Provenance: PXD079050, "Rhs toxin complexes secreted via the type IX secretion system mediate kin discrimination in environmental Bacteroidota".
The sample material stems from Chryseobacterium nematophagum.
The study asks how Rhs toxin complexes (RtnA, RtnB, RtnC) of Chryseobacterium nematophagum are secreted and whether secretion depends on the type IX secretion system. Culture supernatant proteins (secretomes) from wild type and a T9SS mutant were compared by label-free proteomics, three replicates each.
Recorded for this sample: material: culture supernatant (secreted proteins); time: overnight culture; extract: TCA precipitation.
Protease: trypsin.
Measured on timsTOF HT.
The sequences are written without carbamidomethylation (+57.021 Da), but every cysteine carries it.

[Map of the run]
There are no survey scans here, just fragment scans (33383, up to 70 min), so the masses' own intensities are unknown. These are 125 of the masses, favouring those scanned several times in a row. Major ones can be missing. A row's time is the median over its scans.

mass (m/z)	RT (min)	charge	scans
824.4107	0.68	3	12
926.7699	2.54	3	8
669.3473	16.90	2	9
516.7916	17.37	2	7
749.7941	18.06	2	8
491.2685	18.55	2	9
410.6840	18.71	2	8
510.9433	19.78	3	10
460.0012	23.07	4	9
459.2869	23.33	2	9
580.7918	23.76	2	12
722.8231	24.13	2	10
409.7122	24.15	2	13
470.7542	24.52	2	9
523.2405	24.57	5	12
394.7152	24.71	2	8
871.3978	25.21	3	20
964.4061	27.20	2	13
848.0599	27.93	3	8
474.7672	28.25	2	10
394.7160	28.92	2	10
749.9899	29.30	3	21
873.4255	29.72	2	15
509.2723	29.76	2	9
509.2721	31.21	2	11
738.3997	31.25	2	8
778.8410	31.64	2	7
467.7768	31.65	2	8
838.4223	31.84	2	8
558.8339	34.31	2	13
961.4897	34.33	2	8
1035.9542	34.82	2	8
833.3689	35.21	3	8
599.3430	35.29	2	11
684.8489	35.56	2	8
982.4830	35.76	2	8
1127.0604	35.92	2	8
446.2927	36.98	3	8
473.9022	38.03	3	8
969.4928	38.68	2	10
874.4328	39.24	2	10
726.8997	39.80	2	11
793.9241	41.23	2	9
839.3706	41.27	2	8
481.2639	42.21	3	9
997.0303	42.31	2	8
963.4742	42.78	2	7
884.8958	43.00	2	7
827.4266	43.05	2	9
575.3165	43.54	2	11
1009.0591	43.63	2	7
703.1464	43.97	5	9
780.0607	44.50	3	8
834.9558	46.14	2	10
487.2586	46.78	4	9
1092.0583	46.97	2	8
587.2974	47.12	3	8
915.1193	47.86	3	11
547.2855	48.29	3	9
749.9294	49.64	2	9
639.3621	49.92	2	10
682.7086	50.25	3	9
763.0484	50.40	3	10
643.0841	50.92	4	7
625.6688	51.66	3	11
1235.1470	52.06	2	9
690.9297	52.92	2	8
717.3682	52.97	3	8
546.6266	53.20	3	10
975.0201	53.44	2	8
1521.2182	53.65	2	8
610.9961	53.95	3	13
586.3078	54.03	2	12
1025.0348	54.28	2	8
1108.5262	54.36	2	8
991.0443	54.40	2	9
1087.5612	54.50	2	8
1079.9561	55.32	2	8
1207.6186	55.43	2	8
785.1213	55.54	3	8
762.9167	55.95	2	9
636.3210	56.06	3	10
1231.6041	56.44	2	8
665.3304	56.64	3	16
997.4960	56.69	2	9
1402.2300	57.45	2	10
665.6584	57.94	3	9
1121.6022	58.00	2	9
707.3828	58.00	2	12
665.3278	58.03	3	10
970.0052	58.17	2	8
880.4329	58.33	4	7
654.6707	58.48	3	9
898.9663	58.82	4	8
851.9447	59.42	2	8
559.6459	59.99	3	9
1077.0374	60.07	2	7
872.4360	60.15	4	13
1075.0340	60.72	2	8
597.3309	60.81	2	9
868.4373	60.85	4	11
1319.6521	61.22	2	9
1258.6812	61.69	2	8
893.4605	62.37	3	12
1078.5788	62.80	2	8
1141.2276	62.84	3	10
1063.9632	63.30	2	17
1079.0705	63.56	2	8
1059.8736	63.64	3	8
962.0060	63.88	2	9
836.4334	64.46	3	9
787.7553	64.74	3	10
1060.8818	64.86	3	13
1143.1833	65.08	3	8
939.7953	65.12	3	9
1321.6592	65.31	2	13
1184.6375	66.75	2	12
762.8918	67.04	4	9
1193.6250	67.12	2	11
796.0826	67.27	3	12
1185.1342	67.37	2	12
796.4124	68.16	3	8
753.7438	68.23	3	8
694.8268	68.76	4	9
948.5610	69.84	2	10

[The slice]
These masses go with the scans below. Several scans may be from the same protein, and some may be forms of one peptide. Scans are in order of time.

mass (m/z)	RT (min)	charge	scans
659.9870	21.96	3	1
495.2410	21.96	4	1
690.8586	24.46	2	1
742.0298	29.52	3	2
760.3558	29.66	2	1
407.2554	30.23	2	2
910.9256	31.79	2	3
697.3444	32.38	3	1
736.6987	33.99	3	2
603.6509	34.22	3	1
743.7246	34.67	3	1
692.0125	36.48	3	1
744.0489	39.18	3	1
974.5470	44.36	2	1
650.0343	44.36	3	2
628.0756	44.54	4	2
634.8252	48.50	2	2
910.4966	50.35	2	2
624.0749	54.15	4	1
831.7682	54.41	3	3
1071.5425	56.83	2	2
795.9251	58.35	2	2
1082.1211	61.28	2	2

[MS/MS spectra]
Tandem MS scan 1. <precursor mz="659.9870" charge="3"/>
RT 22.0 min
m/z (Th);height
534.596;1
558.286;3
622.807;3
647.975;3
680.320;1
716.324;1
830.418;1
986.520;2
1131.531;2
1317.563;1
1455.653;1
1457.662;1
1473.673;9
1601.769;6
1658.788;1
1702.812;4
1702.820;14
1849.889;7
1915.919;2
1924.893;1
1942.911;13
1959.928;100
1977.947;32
Assignments: 830.418: y6, 986.520: y7, 558.286: y8++, 622.807: y9++, 680.320: y10++, 1473.673: y11, 1601.769: y12, 534.596: y12+++, 1702.812: y13, 1849.889: y14, 1455.653: y11-H2O, 1977.947: parent
Rank 1: QFTKNDEERHEEFIR (99%)
Source protein: Probable ATP-binding protein YbiT (D1631_01175, A0A3M7LGC0)

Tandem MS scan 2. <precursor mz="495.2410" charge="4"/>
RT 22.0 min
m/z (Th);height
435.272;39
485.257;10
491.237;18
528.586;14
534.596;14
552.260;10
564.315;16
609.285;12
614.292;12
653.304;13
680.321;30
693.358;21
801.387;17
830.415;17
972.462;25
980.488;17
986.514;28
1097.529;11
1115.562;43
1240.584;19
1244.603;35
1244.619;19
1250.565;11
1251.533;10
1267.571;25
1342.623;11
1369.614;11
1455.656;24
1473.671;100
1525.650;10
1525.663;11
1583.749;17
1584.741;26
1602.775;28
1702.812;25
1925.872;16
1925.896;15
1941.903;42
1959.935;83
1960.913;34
Same neutral mass as scan 1, at another charge and at about the same time. Shared peaks include that scan's y6, y7, y10++, y11, y12+++ and y13.
Assignments: 435.272: y3, 564.315: y4, 693.358: y5, 830.415: y6, 986.514: y7, 1115.562: y8, 1244.603: y9, 680.321: y10++, 1473.671: y11, 801.387: y12++, 534.596: y12+++, 1702.812: y13, 614.292: y9-NH3++, 1455.656: y11-H2O, 1583.749: y12-H2O, 1584.741: y12-NH3, 1267.571: b10-H2O, 1525.663: b12-H2O
Rank 1: QFTKNDEERHEEFIR (99%)
Source protein: Probable ATP-binding protein YbiT (D1631_01175, A0A3M7LGC0)

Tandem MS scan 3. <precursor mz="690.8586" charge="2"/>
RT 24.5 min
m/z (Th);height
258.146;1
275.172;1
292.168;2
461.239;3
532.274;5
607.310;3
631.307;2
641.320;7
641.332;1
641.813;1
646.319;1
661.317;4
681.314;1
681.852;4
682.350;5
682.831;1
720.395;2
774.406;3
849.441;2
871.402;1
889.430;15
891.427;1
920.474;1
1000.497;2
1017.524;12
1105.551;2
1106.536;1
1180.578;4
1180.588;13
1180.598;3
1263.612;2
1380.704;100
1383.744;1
Assignments: 275.172: y2, 461.239: y4, 532.274: y5, 661.317: y6, 774.406: y7, 889.430: y8, 1017.524: y9, 1180.588: y10, 641.320: y11++, 607.310: b5, 720.395: b6, 849.441: b7, 920.474: b8, 1106.536: b10, 258.146: y2-NH3, 1000.497: y9-NH3, 681.852: parent-H2O++, 682.350: parent-NH3++, 1380.704: parent, 292.168: internal-YK
Rank 1: VTYKDLEAGEQK (99%)
Source protein: Histidine--tRNA ligase (hisS, A0A3M7L827)

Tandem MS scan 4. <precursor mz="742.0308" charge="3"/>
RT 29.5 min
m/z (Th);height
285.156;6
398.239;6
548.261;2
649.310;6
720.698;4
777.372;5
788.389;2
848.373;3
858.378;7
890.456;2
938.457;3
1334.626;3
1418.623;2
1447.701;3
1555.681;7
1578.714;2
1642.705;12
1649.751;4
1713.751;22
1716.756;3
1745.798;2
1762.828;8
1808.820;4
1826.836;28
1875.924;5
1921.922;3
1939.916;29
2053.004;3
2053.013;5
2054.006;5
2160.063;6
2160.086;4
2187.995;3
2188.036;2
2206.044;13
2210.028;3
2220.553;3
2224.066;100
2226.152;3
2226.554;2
Assignments: 548.261: y4, 649.310: y5, 777.372: y6, 890.456: y7, 1418.623: y11, 1555.681: y12, 1642.705: y13, 1713.751: y14, 1826.836: y15, 1939.916: y16, 2053.004: y17, 285.156: b3, 398.239: b4, 1334.626: b12, 1447.701: b13, 788.389: b14++, 1578.714: y13-CH4SO, 1649.751: y14-CH4SO, 848.373: y14-H2O++, 1762.828: y15-CH4SO, 1808.820: y15-H2O, 1875.924: y16-CH4SO, 1921.922: y16-H2O, 720.698: parent-CH4SO+++, 2224.066: parent, 2054.006: y17 M+1
Rank 1: GNILLASHDHEM[Oxidation]LQTVCNR (99%)
Source protein: Probable ATP-binding protein YbiT (D1631_01175, A0A3M7LGC0)

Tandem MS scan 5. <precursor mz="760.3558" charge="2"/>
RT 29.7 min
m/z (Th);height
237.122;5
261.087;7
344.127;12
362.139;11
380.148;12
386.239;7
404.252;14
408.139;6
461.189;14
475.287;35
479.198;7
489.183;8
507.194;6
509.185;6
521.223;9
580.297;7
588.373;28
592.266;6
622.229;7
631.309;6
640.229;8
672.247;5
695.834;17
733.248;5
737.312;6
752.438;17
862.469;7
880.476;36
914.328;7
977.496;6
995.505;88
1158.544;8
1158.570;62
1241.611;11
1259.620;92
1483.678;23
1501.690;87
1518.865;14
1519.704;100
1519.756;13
Assignments: 404.252: y3, 475.287: y4, 588.373: y5, 880.476: y7, 995.505: y8, 1158.570: y9, 1259.620: y10, 695.834: y11++, 261.087: b2, 362.139: b3, 640.229: b5, 386.239: y3-H2O, 862.469: y7-H2O, 977.496: y8-H2O, 1241.611: y10-H2O, 344.127: b3-H2O, 507.194: b4-H2O, 914.328: b7-H2O, 1519.704: parent, 380.148: internal-TYD, 408.139: internal-YDE, 509.185: internal-TYDE, 521.223: internal-DEYL
Rank 1: EMTYDEYLAEKK (99%)
Source protein: Probable ATP-binding protein YbiT (D1631_01175, A0A3M7LGC0)

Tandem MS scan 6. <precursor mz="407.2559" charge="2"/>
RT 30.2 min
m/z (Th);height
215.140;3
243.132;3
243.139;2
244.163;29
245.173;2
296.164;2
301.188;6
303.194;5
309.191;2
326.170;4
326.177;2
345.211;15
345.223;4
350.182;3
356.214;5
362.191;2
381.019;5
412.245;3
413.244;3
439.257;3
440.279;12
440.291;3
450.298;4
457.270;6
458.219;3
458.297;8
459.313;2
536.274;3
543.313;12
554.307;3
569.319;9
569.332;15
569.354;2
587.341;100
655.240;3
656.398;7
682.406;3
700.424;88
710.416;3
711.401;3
Assignments: 244.163: y2, 345.211: y3, 458.297: y4, 587.341: y5, 700.424: y6, 356.214: b3, 440.291: y4-H2O, 569.332: y5-H2O, 682.406: y6-H2O, 215.140: internal-LT, 243.132: internal-IE
Rank 1: IIELTPK (99%)
Source protein: Probable ATP-binding protein YbiT (D1631_01175, A0A3M7LGC0)

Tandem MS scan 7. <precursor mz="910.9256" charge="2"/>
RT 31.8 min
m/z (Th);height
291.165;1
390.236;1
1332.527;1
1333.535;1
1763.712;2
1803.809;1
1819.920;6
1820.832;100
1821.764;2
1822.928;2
Assignments: 291.165: y3, 390.236: y4, 1332.527: b10, 1820.832: parent, 1333.535: b10 M+1
Rank 1: FREFYQCDADVVGSK (60%) / something unlisted (40%)
Source protein: Histidine--tRNA ligase (hisS, A0A3M7L827), if the peptide is right

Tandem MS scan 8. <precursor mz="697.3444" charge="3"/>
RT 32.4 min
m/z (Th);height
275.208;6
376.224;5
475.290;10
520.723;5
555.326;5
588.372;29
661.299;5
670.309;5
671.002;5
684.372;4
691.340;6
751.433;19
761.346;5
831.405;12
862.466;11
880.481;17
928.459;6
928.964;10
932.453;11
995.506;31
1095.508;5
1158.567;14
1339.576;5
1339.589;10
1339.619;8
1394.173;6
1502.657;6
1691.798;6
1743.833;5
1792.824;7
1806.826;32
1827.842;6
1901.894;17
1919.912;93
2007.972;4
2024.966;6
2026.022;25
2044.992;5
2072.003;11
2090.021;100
Compared with scan 5, the neutral mass is about 570.31 Da heavier. Recurring here: scan 5's y4, y5, y7, y8 and y9. Moved by the same mass: scan 5's b2 to 831.405 (b7 here), b3 to 932.453 (b8 here).
Assignments: 275.208: y2, 475.290: y4, 588.372: y5, 751.433: y6, 376.224: y6++, 880.481: y7, 995.506: y8, 1158.567: y9, 1691.798: y13, 1806.826: y14, 1919.912: y15, 555.326: b5, 684.372: b6, 831.405: b7, 932.453: b8, 1095.508: b9, 1339.589: b11, 1502.657: b12, 862.466: y7-H2O, 1901.894: y15-H2O, 661.299: b11-H2O++, 691.340: parent-H2O+++, 2090.021: parent
Rank 1: GIIDREM[Oxidation]TYDEYLAEKK (99%)
Source protein: Probable ATP-binding protein YbiT (D1631_01175, A0A3M7LGC0)

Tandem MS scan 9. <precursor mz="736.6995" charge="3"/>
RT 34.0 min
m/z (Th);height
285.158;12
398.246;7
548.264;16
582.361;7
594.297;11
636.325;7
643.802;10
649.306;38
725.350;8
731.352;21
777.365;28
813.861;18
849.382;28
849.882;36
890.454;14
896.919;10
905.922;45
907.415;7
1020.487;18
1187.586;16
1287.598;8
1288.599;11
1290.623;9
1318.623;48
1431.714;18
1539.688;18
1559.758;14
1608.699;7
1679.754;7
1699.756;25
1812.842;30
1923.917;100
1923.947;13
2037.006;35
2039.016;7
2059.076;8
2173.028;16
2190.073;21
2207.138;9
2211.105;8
Against scan 4, the neutral mass is about 15.99 Da lighter. Shared peaks include that scan's b3, b4, y4, y5, y6 and y7. Shifted by that mass: that scan's b12 to 1318.623, b13 to 1431.714, y12 to 1539.688, y16 to 1923.917, y17 to 2037.006.
Assignments: 548.264: y4, 649.306: y5, 777.365: y6, 890.454: y7, 1287.598: y10, 1539.688: y12, 813.861: y13++, 849.382: y14++, 905.922: y15++, 1923.917: y16, 2037.006: y17, 285.158: b3, 398.246: b4, 582.361: b6, 1187.586: b11, 594.297: b11++, 1318.623: b12, 1431.714: b13, 1559.758: b14, 1608.699: y13-H2O, 1679.754: y14-H2O, 896.919: y15-H2O++, 1290.623: a12, 849.882: y14++ M+1, 1288.599: y10 M+1
Rank 1: GNILLASHDHEMLQTVCNR (99%)
Source protein: Probable ATP-binding protein YbiT (D1631_01175, A0A3M7LGC0)

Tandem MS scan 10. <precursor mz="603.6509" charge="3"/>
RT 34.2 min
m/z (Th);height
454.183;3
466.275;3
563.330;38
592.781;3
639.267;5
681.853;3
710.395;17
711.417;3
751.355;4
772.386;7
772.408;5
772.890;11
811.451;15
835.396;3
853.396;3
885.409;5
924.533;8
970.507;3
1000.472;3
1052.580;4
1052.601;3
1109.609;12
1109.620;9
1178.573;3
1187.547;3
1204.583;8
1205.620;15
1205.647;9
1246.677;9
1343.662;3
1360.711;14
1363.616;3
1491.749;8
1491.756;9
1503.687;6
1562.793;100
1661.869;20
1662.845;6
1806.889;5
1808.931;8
Assignments: 466.275: y3, 563.330: y4, 710.395: y5, 811.451: y6, 924.533: y7, 1052.580: y8, 1109.609: y9, 1246.677: y10, 1360.711: y11, 1491.756: y12, 1562.793: y13, 1661.869: y14, 885.409: b8, 1343.662: b12, 772.890: y13-H2O++, 1808.931: parent
Rank 1: FVAMNHGQLTFPYKR (99%)
Source protein: Histidine--tRNA ligase (hisS, A0A3M7L827)

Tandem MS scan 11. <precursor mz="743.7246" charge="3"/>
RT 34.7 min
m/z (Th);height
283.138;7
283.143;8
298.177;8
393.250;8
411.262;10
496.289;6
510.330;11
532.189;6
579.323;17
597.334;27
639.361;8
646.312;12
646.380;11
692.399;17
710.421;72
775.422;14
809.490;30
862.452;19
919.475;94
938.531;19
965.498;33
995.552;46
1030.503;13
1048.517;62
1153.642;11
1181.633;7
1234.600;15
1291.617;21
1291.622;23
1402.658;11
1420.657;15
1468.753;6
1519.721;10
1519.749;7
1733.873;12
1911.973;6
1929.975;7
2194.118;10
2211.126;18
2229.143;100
Assignments: 646.380: y5, 775.422: y6, 862.452: y7, 919.475: y8, 1048.517: y9, 1234.600: y10, 1291.617: y11, 646.312: y11++, 1420.657: y12, 1519.721: y13, 1733.873: y15, 1929.975: y17, 965.498: y17++, 496.289: b5, 597.334: b6, 710.421: b7, 809.490: b8, 938.531: b9, 995.552: b10, 1181.633: b11, 1030.503: y9-H2O, 1402.658: y12-H2O, 1911.973: y17-H2O, 283.138: b3-NH3, 579.323: b6-H2O, 1153.642: a11, 2229.143: parent, 298.177: internal-PVT, 411.262: internal-PVTI, 510.330: internal-PVTIV
Rank 1: NGKPVTIVEGWEGSEEELKK (99%)
Source protein: Translation initiation factor (D1631_10245, A0A3M7TFJ1)

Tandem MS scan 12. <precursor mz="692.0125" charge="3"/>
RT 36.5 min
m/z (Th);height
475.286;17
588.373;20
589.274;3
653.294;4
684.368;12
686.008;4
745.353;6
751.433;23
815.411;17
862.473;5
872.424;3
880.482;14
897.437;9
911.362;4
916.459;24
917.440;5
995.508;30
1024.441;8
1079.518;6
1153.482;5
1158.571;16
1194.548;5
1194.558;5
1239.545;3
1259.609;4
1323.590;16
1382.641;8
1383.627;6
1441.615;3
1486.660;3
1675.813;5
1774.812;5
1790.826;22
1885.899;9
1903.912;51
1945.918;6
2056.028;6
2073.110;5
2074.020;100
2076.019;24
Relative to scan 8, the neutral mass is about 16.00 Da lighter. Shared peaks include that scan's b6, y4, y5, y6, y7, y8 and y9. Moved by the same mass: that scan's b7 to 815.411, b8 to 916.459, b9 to 1079.518, b11 to 1323.590, b12 to 1486.660.
Assignments: 475.286: y4, 588.373: y5, 751.433: y6, 880.482: y7, 995.508: y8, 1158.571: y9, 1259.609: y10, 1675.813: y13, 1790.826: y14, 1903.912: y15, 684.368: b6, 815.411: b7, 916.459: b8, 1079.518: b9, 1194.548: b10, 1323.590: b11, 1486.660: b12, 862.473: y7-H2O, 1885.899: y15-H2O, 653.294: b11-H2O++, 686.008: parent-H2O+++, 2074.020: parent
Rank 1: GIIDREMTYDEYLAEKK (99%)
Source protein: Probable ATP-binding protein YbiT (D1631_01175, A0A3M7LGC0)

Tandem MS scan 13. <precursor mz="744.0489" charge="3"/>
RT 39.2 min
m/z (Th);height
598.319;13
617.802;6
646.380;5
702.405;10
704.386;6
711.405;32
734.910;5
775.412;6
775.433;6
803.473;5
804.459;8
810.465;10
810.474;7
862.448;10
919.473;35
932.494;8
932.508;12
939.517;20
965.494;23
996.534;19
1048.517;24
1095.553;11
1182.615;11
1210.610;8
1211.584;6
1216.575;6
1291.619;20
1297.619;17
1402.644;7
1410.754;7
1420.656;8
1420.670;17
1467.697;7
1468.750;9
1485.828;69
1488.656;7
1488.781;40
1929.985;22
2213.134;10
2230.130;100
Compared with scan 11, the neutral mass is about 0.97 Da heavier. The peaks in common include that scan's y6, y7, y8, y9, y11, y12, y17 and y17++. Moved by the same mass: scan 11's b6 to 598.319, b7 to 711.405, b8 to 810.474, b9 to 939.517, b10 to 996.534.
Assignments: 646.380: y5, 775.412: y6, 862.448: y7, 919.473: y8, 1048.517: y9, 617.802: y10++, 1291.619: y11, 1420.656: y12, 1929.985: y17, 965.494: y17++, 598.319: b6, 711.405: b7, 810.474: b8, 939.517: b9, 996.534: b10, 1182.615: b11, 1216.575: y10-H2O, 1402.644: y12-H2O, 2230.130: parent
Rank 1: N[Deamidated]GKPVTIVEGWEGSEEELKK (98%)
Source protein: Translation initiation factor (D1631_10245, A0A3M7TFJ1)

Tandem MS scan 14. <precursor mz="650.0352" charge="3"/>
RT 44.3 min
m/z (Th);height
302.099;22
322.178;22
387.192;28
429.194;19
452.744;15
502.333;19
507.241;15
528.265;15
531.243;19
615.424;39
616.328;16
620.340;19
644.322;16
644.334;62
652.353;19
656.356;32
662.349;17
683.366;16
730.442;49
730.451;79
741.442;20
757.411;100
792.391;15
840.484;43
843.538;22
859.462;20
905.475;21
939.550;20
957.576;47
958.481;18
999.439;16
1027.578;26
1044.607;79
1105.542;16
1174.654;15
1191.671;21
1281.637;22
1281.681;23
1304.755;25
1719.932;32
Assignments: 502.333: y4, 615.424: y5, 730.442: y6, 843.538: y7, 957.576: y8, 1044.607: y9, 1191.671: y10, 1304.755: y11, 531.243: b5, 644.322: b6, 757.411: b7, 452.744: b8++, 1105.542: b10, 939.550: y8-H2O, 1027.578: y9-NH3, 1174.654: y10-NH3, 616.328: a6, 302.099: internal-DGE
Rank 1: TKDGELLFSNIDLNLKK (99%)
Source protein: Probable ATP-binding protein YbiT (D1631_01175, A0A3M7LGC0)

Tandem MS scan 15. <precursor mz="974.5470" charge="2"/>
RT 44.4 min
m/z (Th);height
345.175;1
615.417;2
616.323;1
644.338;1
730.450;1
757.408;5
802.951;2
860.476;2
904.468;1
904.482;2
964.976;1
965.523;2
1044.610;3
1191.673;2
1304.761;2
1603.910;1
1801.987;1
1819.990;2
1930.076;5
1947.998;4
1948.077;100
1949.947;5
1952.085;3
Same neutral mass as scan 14, in a different charge state and at about the same time. The peaks in common include scan 14's b7, y5, y6, y9, y10 and y11.
Assignments: 615.417: y5, 730.450: y6, 1044.610: y9, 1191.673: y10, 1304.761: y11, 1603.910: y14, 345.175: b3, 757.408: b7, 904.482: b8, 1801.987: b16, 965.523: parent-H2O++, 1948.077: parent
Rank 1: TKDGELLFSNIDLNLKK (90%)
Source protein: Probable ATP-binding protein YbiT (D1631_01175, A0A3M7LGC0)

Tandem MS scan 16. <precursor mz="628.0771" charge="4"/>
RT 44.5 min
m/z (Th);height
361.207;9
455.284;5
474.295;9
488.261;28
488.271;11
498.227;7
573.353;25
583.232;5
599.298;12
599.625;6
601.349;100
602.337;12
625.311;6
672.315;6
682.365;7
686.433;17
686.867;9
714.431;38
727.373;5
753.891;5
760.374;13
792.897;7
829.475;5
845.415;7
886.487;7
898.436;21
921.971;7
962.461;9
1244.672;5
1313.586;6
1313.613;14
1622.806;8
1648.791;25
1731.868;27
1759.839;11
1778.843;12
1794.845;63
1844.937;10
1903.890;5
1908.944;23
Assignments: 361.207: y3, 474.295: y4, 686.867: y12++, 760.374: y13++, 1648.791: y14, 898.436: y15++, 599.298: y15+++, 1908.944: y16, 488.261: b4, 601.349: b5, 714.431: b6, 1622.806: b13, 1794.845: b15, 1731.868: y15-CH4SO, 1778.843: y15-NH3, 1844.937: y16-CH4SO, 625.311: b10-NH3++, 573.353: a5, 686.433: a6
Rank 1: RYPAIIFEM[Oxidation]EREAGDQILDVK (99%)
Source protein: Probable ATP-binding protein YbiT (D1631_01175, A0A3M7LGC0)

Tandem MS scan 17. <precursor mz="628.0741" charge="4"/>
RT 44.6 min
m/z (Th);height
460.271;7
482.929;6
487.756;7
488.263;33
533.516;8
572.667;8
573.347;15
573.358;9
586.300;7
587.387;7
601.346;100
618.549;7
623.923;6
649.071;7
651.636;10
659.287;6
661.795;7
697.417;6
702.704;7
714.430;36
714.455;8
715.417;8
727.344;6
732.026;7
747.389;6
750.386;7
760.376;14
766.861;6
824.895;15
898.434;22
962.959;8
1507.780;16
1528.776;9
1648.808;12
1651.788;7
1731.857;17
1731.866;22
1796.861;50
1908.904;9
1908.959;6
The same precursor as scan 16 and at about the same time. Shared peaks include scan 16's b4, b5, b6, y13++, y14, y15++ and y16.
Assignments: 587.387: y5, 760.376: y13++, 1648.808: y14, 824.895: y14++, 898.434: y15++, 1908.959: y16, 488.263: b4, 601.346: b5, 714.430: b6, 1731.857: y15-CH4SO, 697.417: b6-NH3, 460.271: a4
Rank 1: RYPAIIFEM[Oxidation]EREAGDQILDVK (90%)
Source protein: Probable ATP-binding protein YbiT (D1631_01175, A0A3M7LGC0)

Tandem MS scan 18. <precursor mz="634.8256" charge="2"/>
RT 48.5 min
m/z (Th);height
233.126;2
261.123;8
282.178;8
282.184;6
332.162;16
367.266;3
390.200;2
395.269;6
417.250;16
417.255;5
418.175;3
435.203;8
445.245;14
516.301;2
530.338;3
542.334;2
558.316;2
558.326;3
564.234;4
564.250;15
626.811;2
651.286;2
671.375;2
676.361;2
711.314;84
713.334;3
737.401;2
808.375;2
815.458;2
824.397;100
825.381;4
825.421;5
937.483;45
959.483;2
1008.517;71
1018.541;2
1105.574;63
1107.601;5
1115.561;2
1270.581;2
Assignments: 435.203: y3, 564.250: y4, 711.314: y5, 824.397: y6, 937.483: y7, 1008.517: y8, 1105.574: y9, 261.123: b2, 332.162: b3, 445.245: b4, 558.326: b5, 418.175: y3-NH3, 233.126: a2, 417.250: a4, 530.338: a5, 282.184: internal-PAI, 390.200: internal-IFE, 395.269: internal-PAII, 542.334: internal-PAIIF, 671.375: internal-PAIIFE
Rank 1: YPAIIFEMER (99%)
Source protein: Probable ATP-binding protein YbiT (D1631_01175, A0A3M7LGC0)

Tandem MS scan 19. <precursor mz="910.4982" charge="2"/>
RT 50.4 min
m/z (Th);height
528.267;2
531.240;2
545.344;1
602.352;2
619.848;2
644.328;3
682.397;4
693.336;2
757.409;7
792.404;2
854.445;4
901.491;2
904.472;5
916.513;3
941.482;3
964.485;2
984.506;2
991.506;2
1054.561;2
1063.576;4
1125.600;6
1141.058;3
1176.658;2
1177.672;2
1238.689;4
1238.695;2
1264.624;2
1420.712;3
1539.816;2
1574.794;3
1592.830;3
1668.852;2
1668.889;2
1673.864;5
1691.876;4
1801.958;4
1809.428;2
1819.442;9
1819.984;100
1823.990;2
Relative to scan 15, this peptide measures about 128.10 Da lighter. Recurring here: that scan's b7 and b8. Shifted by that mass: scan 15's b16 to 1673.864 (b15 here), y6 to 602.352 (y5 here), y9 to 916.513 (y8 here), y10 to 1063.576 (y9 here), y11 to 1176.658 (y10 here).
Assignments: 602.352: y5, 916.513: y8, 1063.576: y9, 1176.658: y10, 531.240: b5, 644.328: b6, 757.409: b7, 904.472: b8, 991.506: b9, 1673.864: b15, 901.491: parent-H2O++, 1819.984: parent, 1177.672: y10 M+1
Rank 1: TKDGELLFSNIDLNLK (90%)
Source protein: Probable ATP-binding protein YbiT (D1631_01175, A0A3M7LGC0)

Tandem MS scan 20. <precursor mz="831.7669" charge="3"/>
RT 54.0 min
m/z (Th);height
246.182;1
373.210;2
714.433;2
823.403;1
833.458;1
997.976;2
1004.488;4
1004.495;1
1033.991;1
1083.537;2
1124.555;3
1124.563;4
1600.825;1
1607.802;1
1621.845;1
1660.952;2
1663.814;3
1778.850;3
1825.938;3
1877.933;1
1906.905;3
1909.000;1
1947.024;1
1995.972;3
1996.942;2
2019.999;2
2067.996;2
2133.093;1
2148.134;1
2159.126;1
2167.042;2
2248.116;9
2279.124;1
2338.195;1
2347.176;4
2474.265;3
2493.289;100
Assignments: 246.182: y2, 714.433: b6, 1663.814: b14, 1778.850: b15, 1906.905: b16, 2019.999: b17, 2133.093: b18, 2248.116: b19, 1124.555: b19++, 2347.176: b20, 823.403: b14-H2O++, 2493.289: parent
Rank 1: RYPAIIFEMEREAGDQILDVK (90%)
Source protein: Probable ATP-binding protein YbiT (D1631_01175, A0A3M7LGC0)

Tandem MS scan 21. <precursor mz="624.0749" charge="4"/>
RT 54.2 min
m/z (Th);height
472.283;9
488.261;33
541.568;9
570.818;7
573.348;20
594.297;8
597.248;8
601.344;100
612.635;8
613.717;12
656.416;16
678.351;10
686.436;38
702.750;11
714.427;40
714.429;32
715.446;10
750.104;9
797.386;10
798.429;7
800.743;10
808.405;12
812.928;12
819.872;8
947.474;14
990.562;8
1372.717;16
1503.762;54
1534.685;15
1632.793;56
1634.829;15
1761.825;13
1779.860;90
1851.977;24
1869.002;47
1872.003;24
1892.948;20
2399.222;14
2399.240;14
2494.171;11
Relative to scan 17, this peptide measures about 16.00 Da lighter. The peaks in common include that scan's b4, b5 and b6. Shifted by that mass: scan 17's y14 to 1632.793, y16 to 1892.948.
Assignments: 715.446: y6, 1372.717: y12, 1503.762: y13, 1632.793: y14, 1779.860: y15, 1892.948: y16, 488.261: b4, 601.344: b5, 714.429: b6, 678.351: y12-NH3++, 1761.825: b15-NH3, 573.348: a5, 686.436: a6
Rank 1: RYPAIIFEMEREAGDQILDVK (90%)
Source protein: Probable ATP-binding protein YbiT (D1631_01175, A0A3M7LGC0)

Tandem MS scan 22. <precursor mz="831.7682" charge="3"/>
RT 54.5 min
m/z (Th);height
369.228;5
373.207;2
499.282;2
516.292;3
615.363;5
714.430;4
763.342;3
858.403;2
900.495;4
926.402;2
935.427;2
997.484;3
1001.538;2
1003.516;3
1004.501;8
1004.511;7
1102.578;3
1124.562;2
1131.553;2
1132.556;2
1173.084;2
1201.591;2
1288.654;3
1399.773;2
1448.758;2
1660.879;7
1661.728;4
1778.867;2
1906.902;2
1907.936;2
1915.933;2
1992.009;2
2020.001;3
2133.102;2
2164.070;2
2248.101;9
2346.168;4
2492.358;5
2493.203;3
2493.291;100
Same precursor as scan 20. Shared peaks include that scan's b6, b15, b16, b17, b18, b19 and b19++.
Assignments: 1003.516: y17++, 714.430: b6, 1778.867: b15, 1906.902: b16, 2020.001: b17, 2133.102: b18, 2248.101: b19, 1124.562: b19++, 1992.009: a17, 2493.291: parent
Rank 1: RYPAIIFEMEREAGDQILDVK (90%)
Source protein: Probable ATP-binding protein YbiT (D1631_01175, A0A3M7LGC0)

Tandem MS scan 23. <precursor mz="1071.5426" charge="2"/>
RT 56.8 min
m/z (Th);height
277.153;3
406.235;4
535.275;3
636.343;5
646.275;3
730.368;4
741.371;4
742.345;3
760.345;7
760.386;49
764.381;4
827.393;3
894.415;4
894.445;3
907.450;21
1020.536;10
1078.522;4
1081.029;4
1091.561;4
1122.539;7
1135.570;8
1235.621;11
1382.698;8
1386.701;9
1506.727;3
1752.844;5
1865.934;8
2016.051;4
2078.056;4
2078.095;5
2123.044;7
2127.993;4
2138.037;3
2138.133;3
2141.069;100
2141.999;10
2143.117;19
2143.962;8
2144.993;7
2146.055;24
Assignments: 406.235: y4, 535.275: y5, 760.386: y7, 907.450: y8, 1020.536: y9, 1135.570: y10, 1506.727: y13, 827.393: y14++, 1752.844: y15, 1865.934: y16, 277.153: b2, 636.343: b5, 894.415: b7, 1122.539: b9, 1235.621: b10, 1382.698: b11
Rank 1: IYLVM[Oxidation]EELDLFPQEATSK (99%)
Source protein: Histidine--tRNA ligase (hisS, A0A3M7L827)

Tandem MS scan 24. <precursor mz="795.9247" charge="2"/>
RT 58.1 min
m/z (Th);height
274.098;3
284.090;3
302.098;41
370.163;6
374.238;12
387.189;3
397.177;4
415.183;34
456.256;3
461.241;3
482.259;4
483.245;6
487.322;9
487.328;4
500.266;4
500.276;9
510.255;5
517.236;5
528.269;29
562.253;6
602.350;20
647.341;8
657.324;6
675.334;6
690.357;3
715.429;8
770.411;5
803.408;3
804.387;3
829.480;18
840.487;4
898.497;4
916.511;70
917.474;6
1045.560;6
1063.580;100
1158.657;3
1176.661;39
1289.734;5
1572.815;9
Relative to scan 19, this peptide measures about 229.15 Da lighter. The peaks in common include scan 19's y5, y8, y9 and y10. Moved by the same mass: that scan's b5 to 302.098 (b3 here), b6 to 415.183 (b4 here), b7 to 528.269 (b5 here), b8 to 675.334 (b6 here).
Assignments: 374.238: y3, 487.322: y4, 602.350: y5, 715.429: y6, 829.480: y7, 916.511: y8, 1063.580: y9, 1176.661: y10, 1289.734: y11, 302.098: b3, 415.183: b4, 528.269: b5, 675.334: b6, 898.497: y8-H2O, 1045.560: y9-H2O, 1158.657: y10-H2O, 284.090: b3-H2O, 397.177: b4-H2O, 510.255: b5-H2O, 657.324: b6-H2O, 274.098: a3, 387.189: a4, 647.341: a6
Rank 1: DGELLFSNIDLNLK (99%)
Source protein: Probable ATP-binding protein YbiT (D1631_01175, A0A3M7LGC0)

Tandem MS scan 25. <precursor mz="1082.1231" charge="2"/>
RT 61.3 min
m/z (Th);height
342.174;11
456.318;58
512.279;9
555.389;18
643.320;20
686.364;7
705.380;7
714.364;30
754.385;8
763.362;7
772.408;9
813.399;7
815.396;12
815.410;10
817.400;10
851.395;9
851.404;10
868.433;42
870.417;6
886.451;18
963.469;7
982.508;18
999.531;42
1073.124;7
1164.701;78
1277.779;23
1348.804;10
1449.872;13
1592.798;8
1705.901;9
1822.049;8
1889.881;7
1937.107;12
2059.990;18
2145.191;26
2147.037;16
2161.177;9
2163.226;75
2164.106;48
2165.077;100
Assignments: 456.318: y4, 555.389: y5, 1164.701: y11, 1277.779: y12, 1348.804: y13, 1449.872: y14, 1822.049: y18, 342.174: b3, 512.279: b5, 643.320: b6, 714.364: b7, 815.410: b8, 886.451: b9, 999.531: b10, 868.433: b9-H2O, 982.508: b10-NH3, 686.364: a7, 1073.124: parent-H2O++, 2163.226: parent
Rank 1: NINIGMATALPDGNLIVPVIK (90%)
Source protein: Dihydrolipoamide acetyltransferase component of pyruvate dehydrogenase complex (D1632_11965, A0A3M7L6W7)

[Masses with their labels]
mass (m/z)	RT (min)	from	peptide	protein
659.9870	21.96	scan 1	QFTKNDEERHEEFIR	Probable ATP-binding protein YbiT (A0A3M7LGC0)
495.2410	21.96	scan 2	QFTKNDEERHEEFIR	Probable ATP-binding protein YbiT (A0A3M7LGC0)
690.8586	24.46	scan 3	VTYKDLEAGEQK	hisS
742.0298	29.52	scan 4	GNILLASHDHEM[Oxidation]LQTVCNR	Probable ATP-binding protein YbiT (A0A3M7LGC0)
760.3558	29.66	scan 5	EMTYDEYLAEKK	Probable ATP-binding protein YbiT (A0A3M7LGC0)
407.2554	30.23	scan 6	IIELTPK	Probable ATP-binding protein YbiT (A0A3M7LGC0)
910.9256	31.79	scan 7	FREFYQCDADVVGSK (uncertain)	hisS, if the peptide is right
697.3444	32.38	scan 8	GIIDREM[Oxidation]TYDEYLAEKK	Probable ATP-binding protein YbiT (A0A3M7LGC0)
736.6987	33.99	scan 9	GNILLASHDHEMLQTVCNR	Probable ATP-binding protein YbiT (A0A3M7LGC0)
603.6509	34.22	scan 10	FVAMNHGQLTFPYKR	hisS
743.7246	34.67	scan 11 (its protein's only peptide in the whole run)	NGKPVTIVEGWEGSEEELKK	Translation initiation factor (A0A3M7TFJ1) (rests on one peptide)
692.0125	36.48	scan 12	GIIDREMTYDEYLAEKK	Probable ATP-binding protein YbiT (A0A3M7LGC0)
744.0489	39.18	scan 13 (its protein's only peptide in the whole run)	N[Deamidated]GKPVTIVEGWEGSEEELKK	Translation initiation factor (A0A3M7TFJ1) (rests on one peptide)
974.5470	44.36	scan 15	TKDGELLFSNIDLNLKK	Probable ATP-binding protein YbiT (A0A3M7LGC0)
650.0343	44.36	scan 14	TKDGELLFSNIDLNLKK	Probable ATP-binding protein YbiT (A0A3M7LGC0)
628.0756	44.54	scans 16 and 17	RYPAIIFEM[Oxidation]EREAGDQILDVK	Probable ATP-binding protein YbiT (A0A3M7LGC0)
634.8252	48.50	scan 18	YPAIIFEMER	Probable ATP-binding protein YbiT (A0A3M7LGC0)
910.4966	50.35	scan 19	TKDGELLFSNIDLNLK	Probable ATP-binding protein YbiT (A0A3M7LGC0)
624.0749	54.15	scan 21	RYPAIIFEMEREAGDQILDVK	Probable ATP-binding protein YbiT (A0A3M7LGC0)
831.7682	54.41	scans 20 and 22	RYPAIIFEMEREAGDQILDVK	Probable ATP-binding protein YbiT (A0A3M7LGC0)
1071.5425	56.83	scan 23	IYLVM[Oxidation]EELDLFPQEATSK	hisS
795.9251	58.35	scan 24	DGELLFSNIDLNLK	Probable ATP-binding protein YbiT (A0A3M7LGC0)
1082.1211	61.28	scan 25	NINIGMATALPDGNLIVPVIK	Dihydrolipoamide acetyltransferase component of pyruvate dehydrogenase complex (A0A3M7L6W7)

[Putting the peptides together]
- Scans 1, 2, 4, 5, 6, 8, 9, 12, 14, 15, 16, 17, 18, 19, 20, 21, 22 and 24: 10 peptides of Probable ATP-binding protein YbiT (D1631_01175, A0A3M7LGC0). These scans cover residues 303-323, 328-344, 407-421 and 488-530 of its 540 residues.
- Scans 3, 10 and 23: 3 peptides of Histidine--tRNA ligase (hisS, A0A3M7L827). These scans cover residues 108-122, 345-362 and 430-441 of its 450 residues. Scan 7 may belong here too.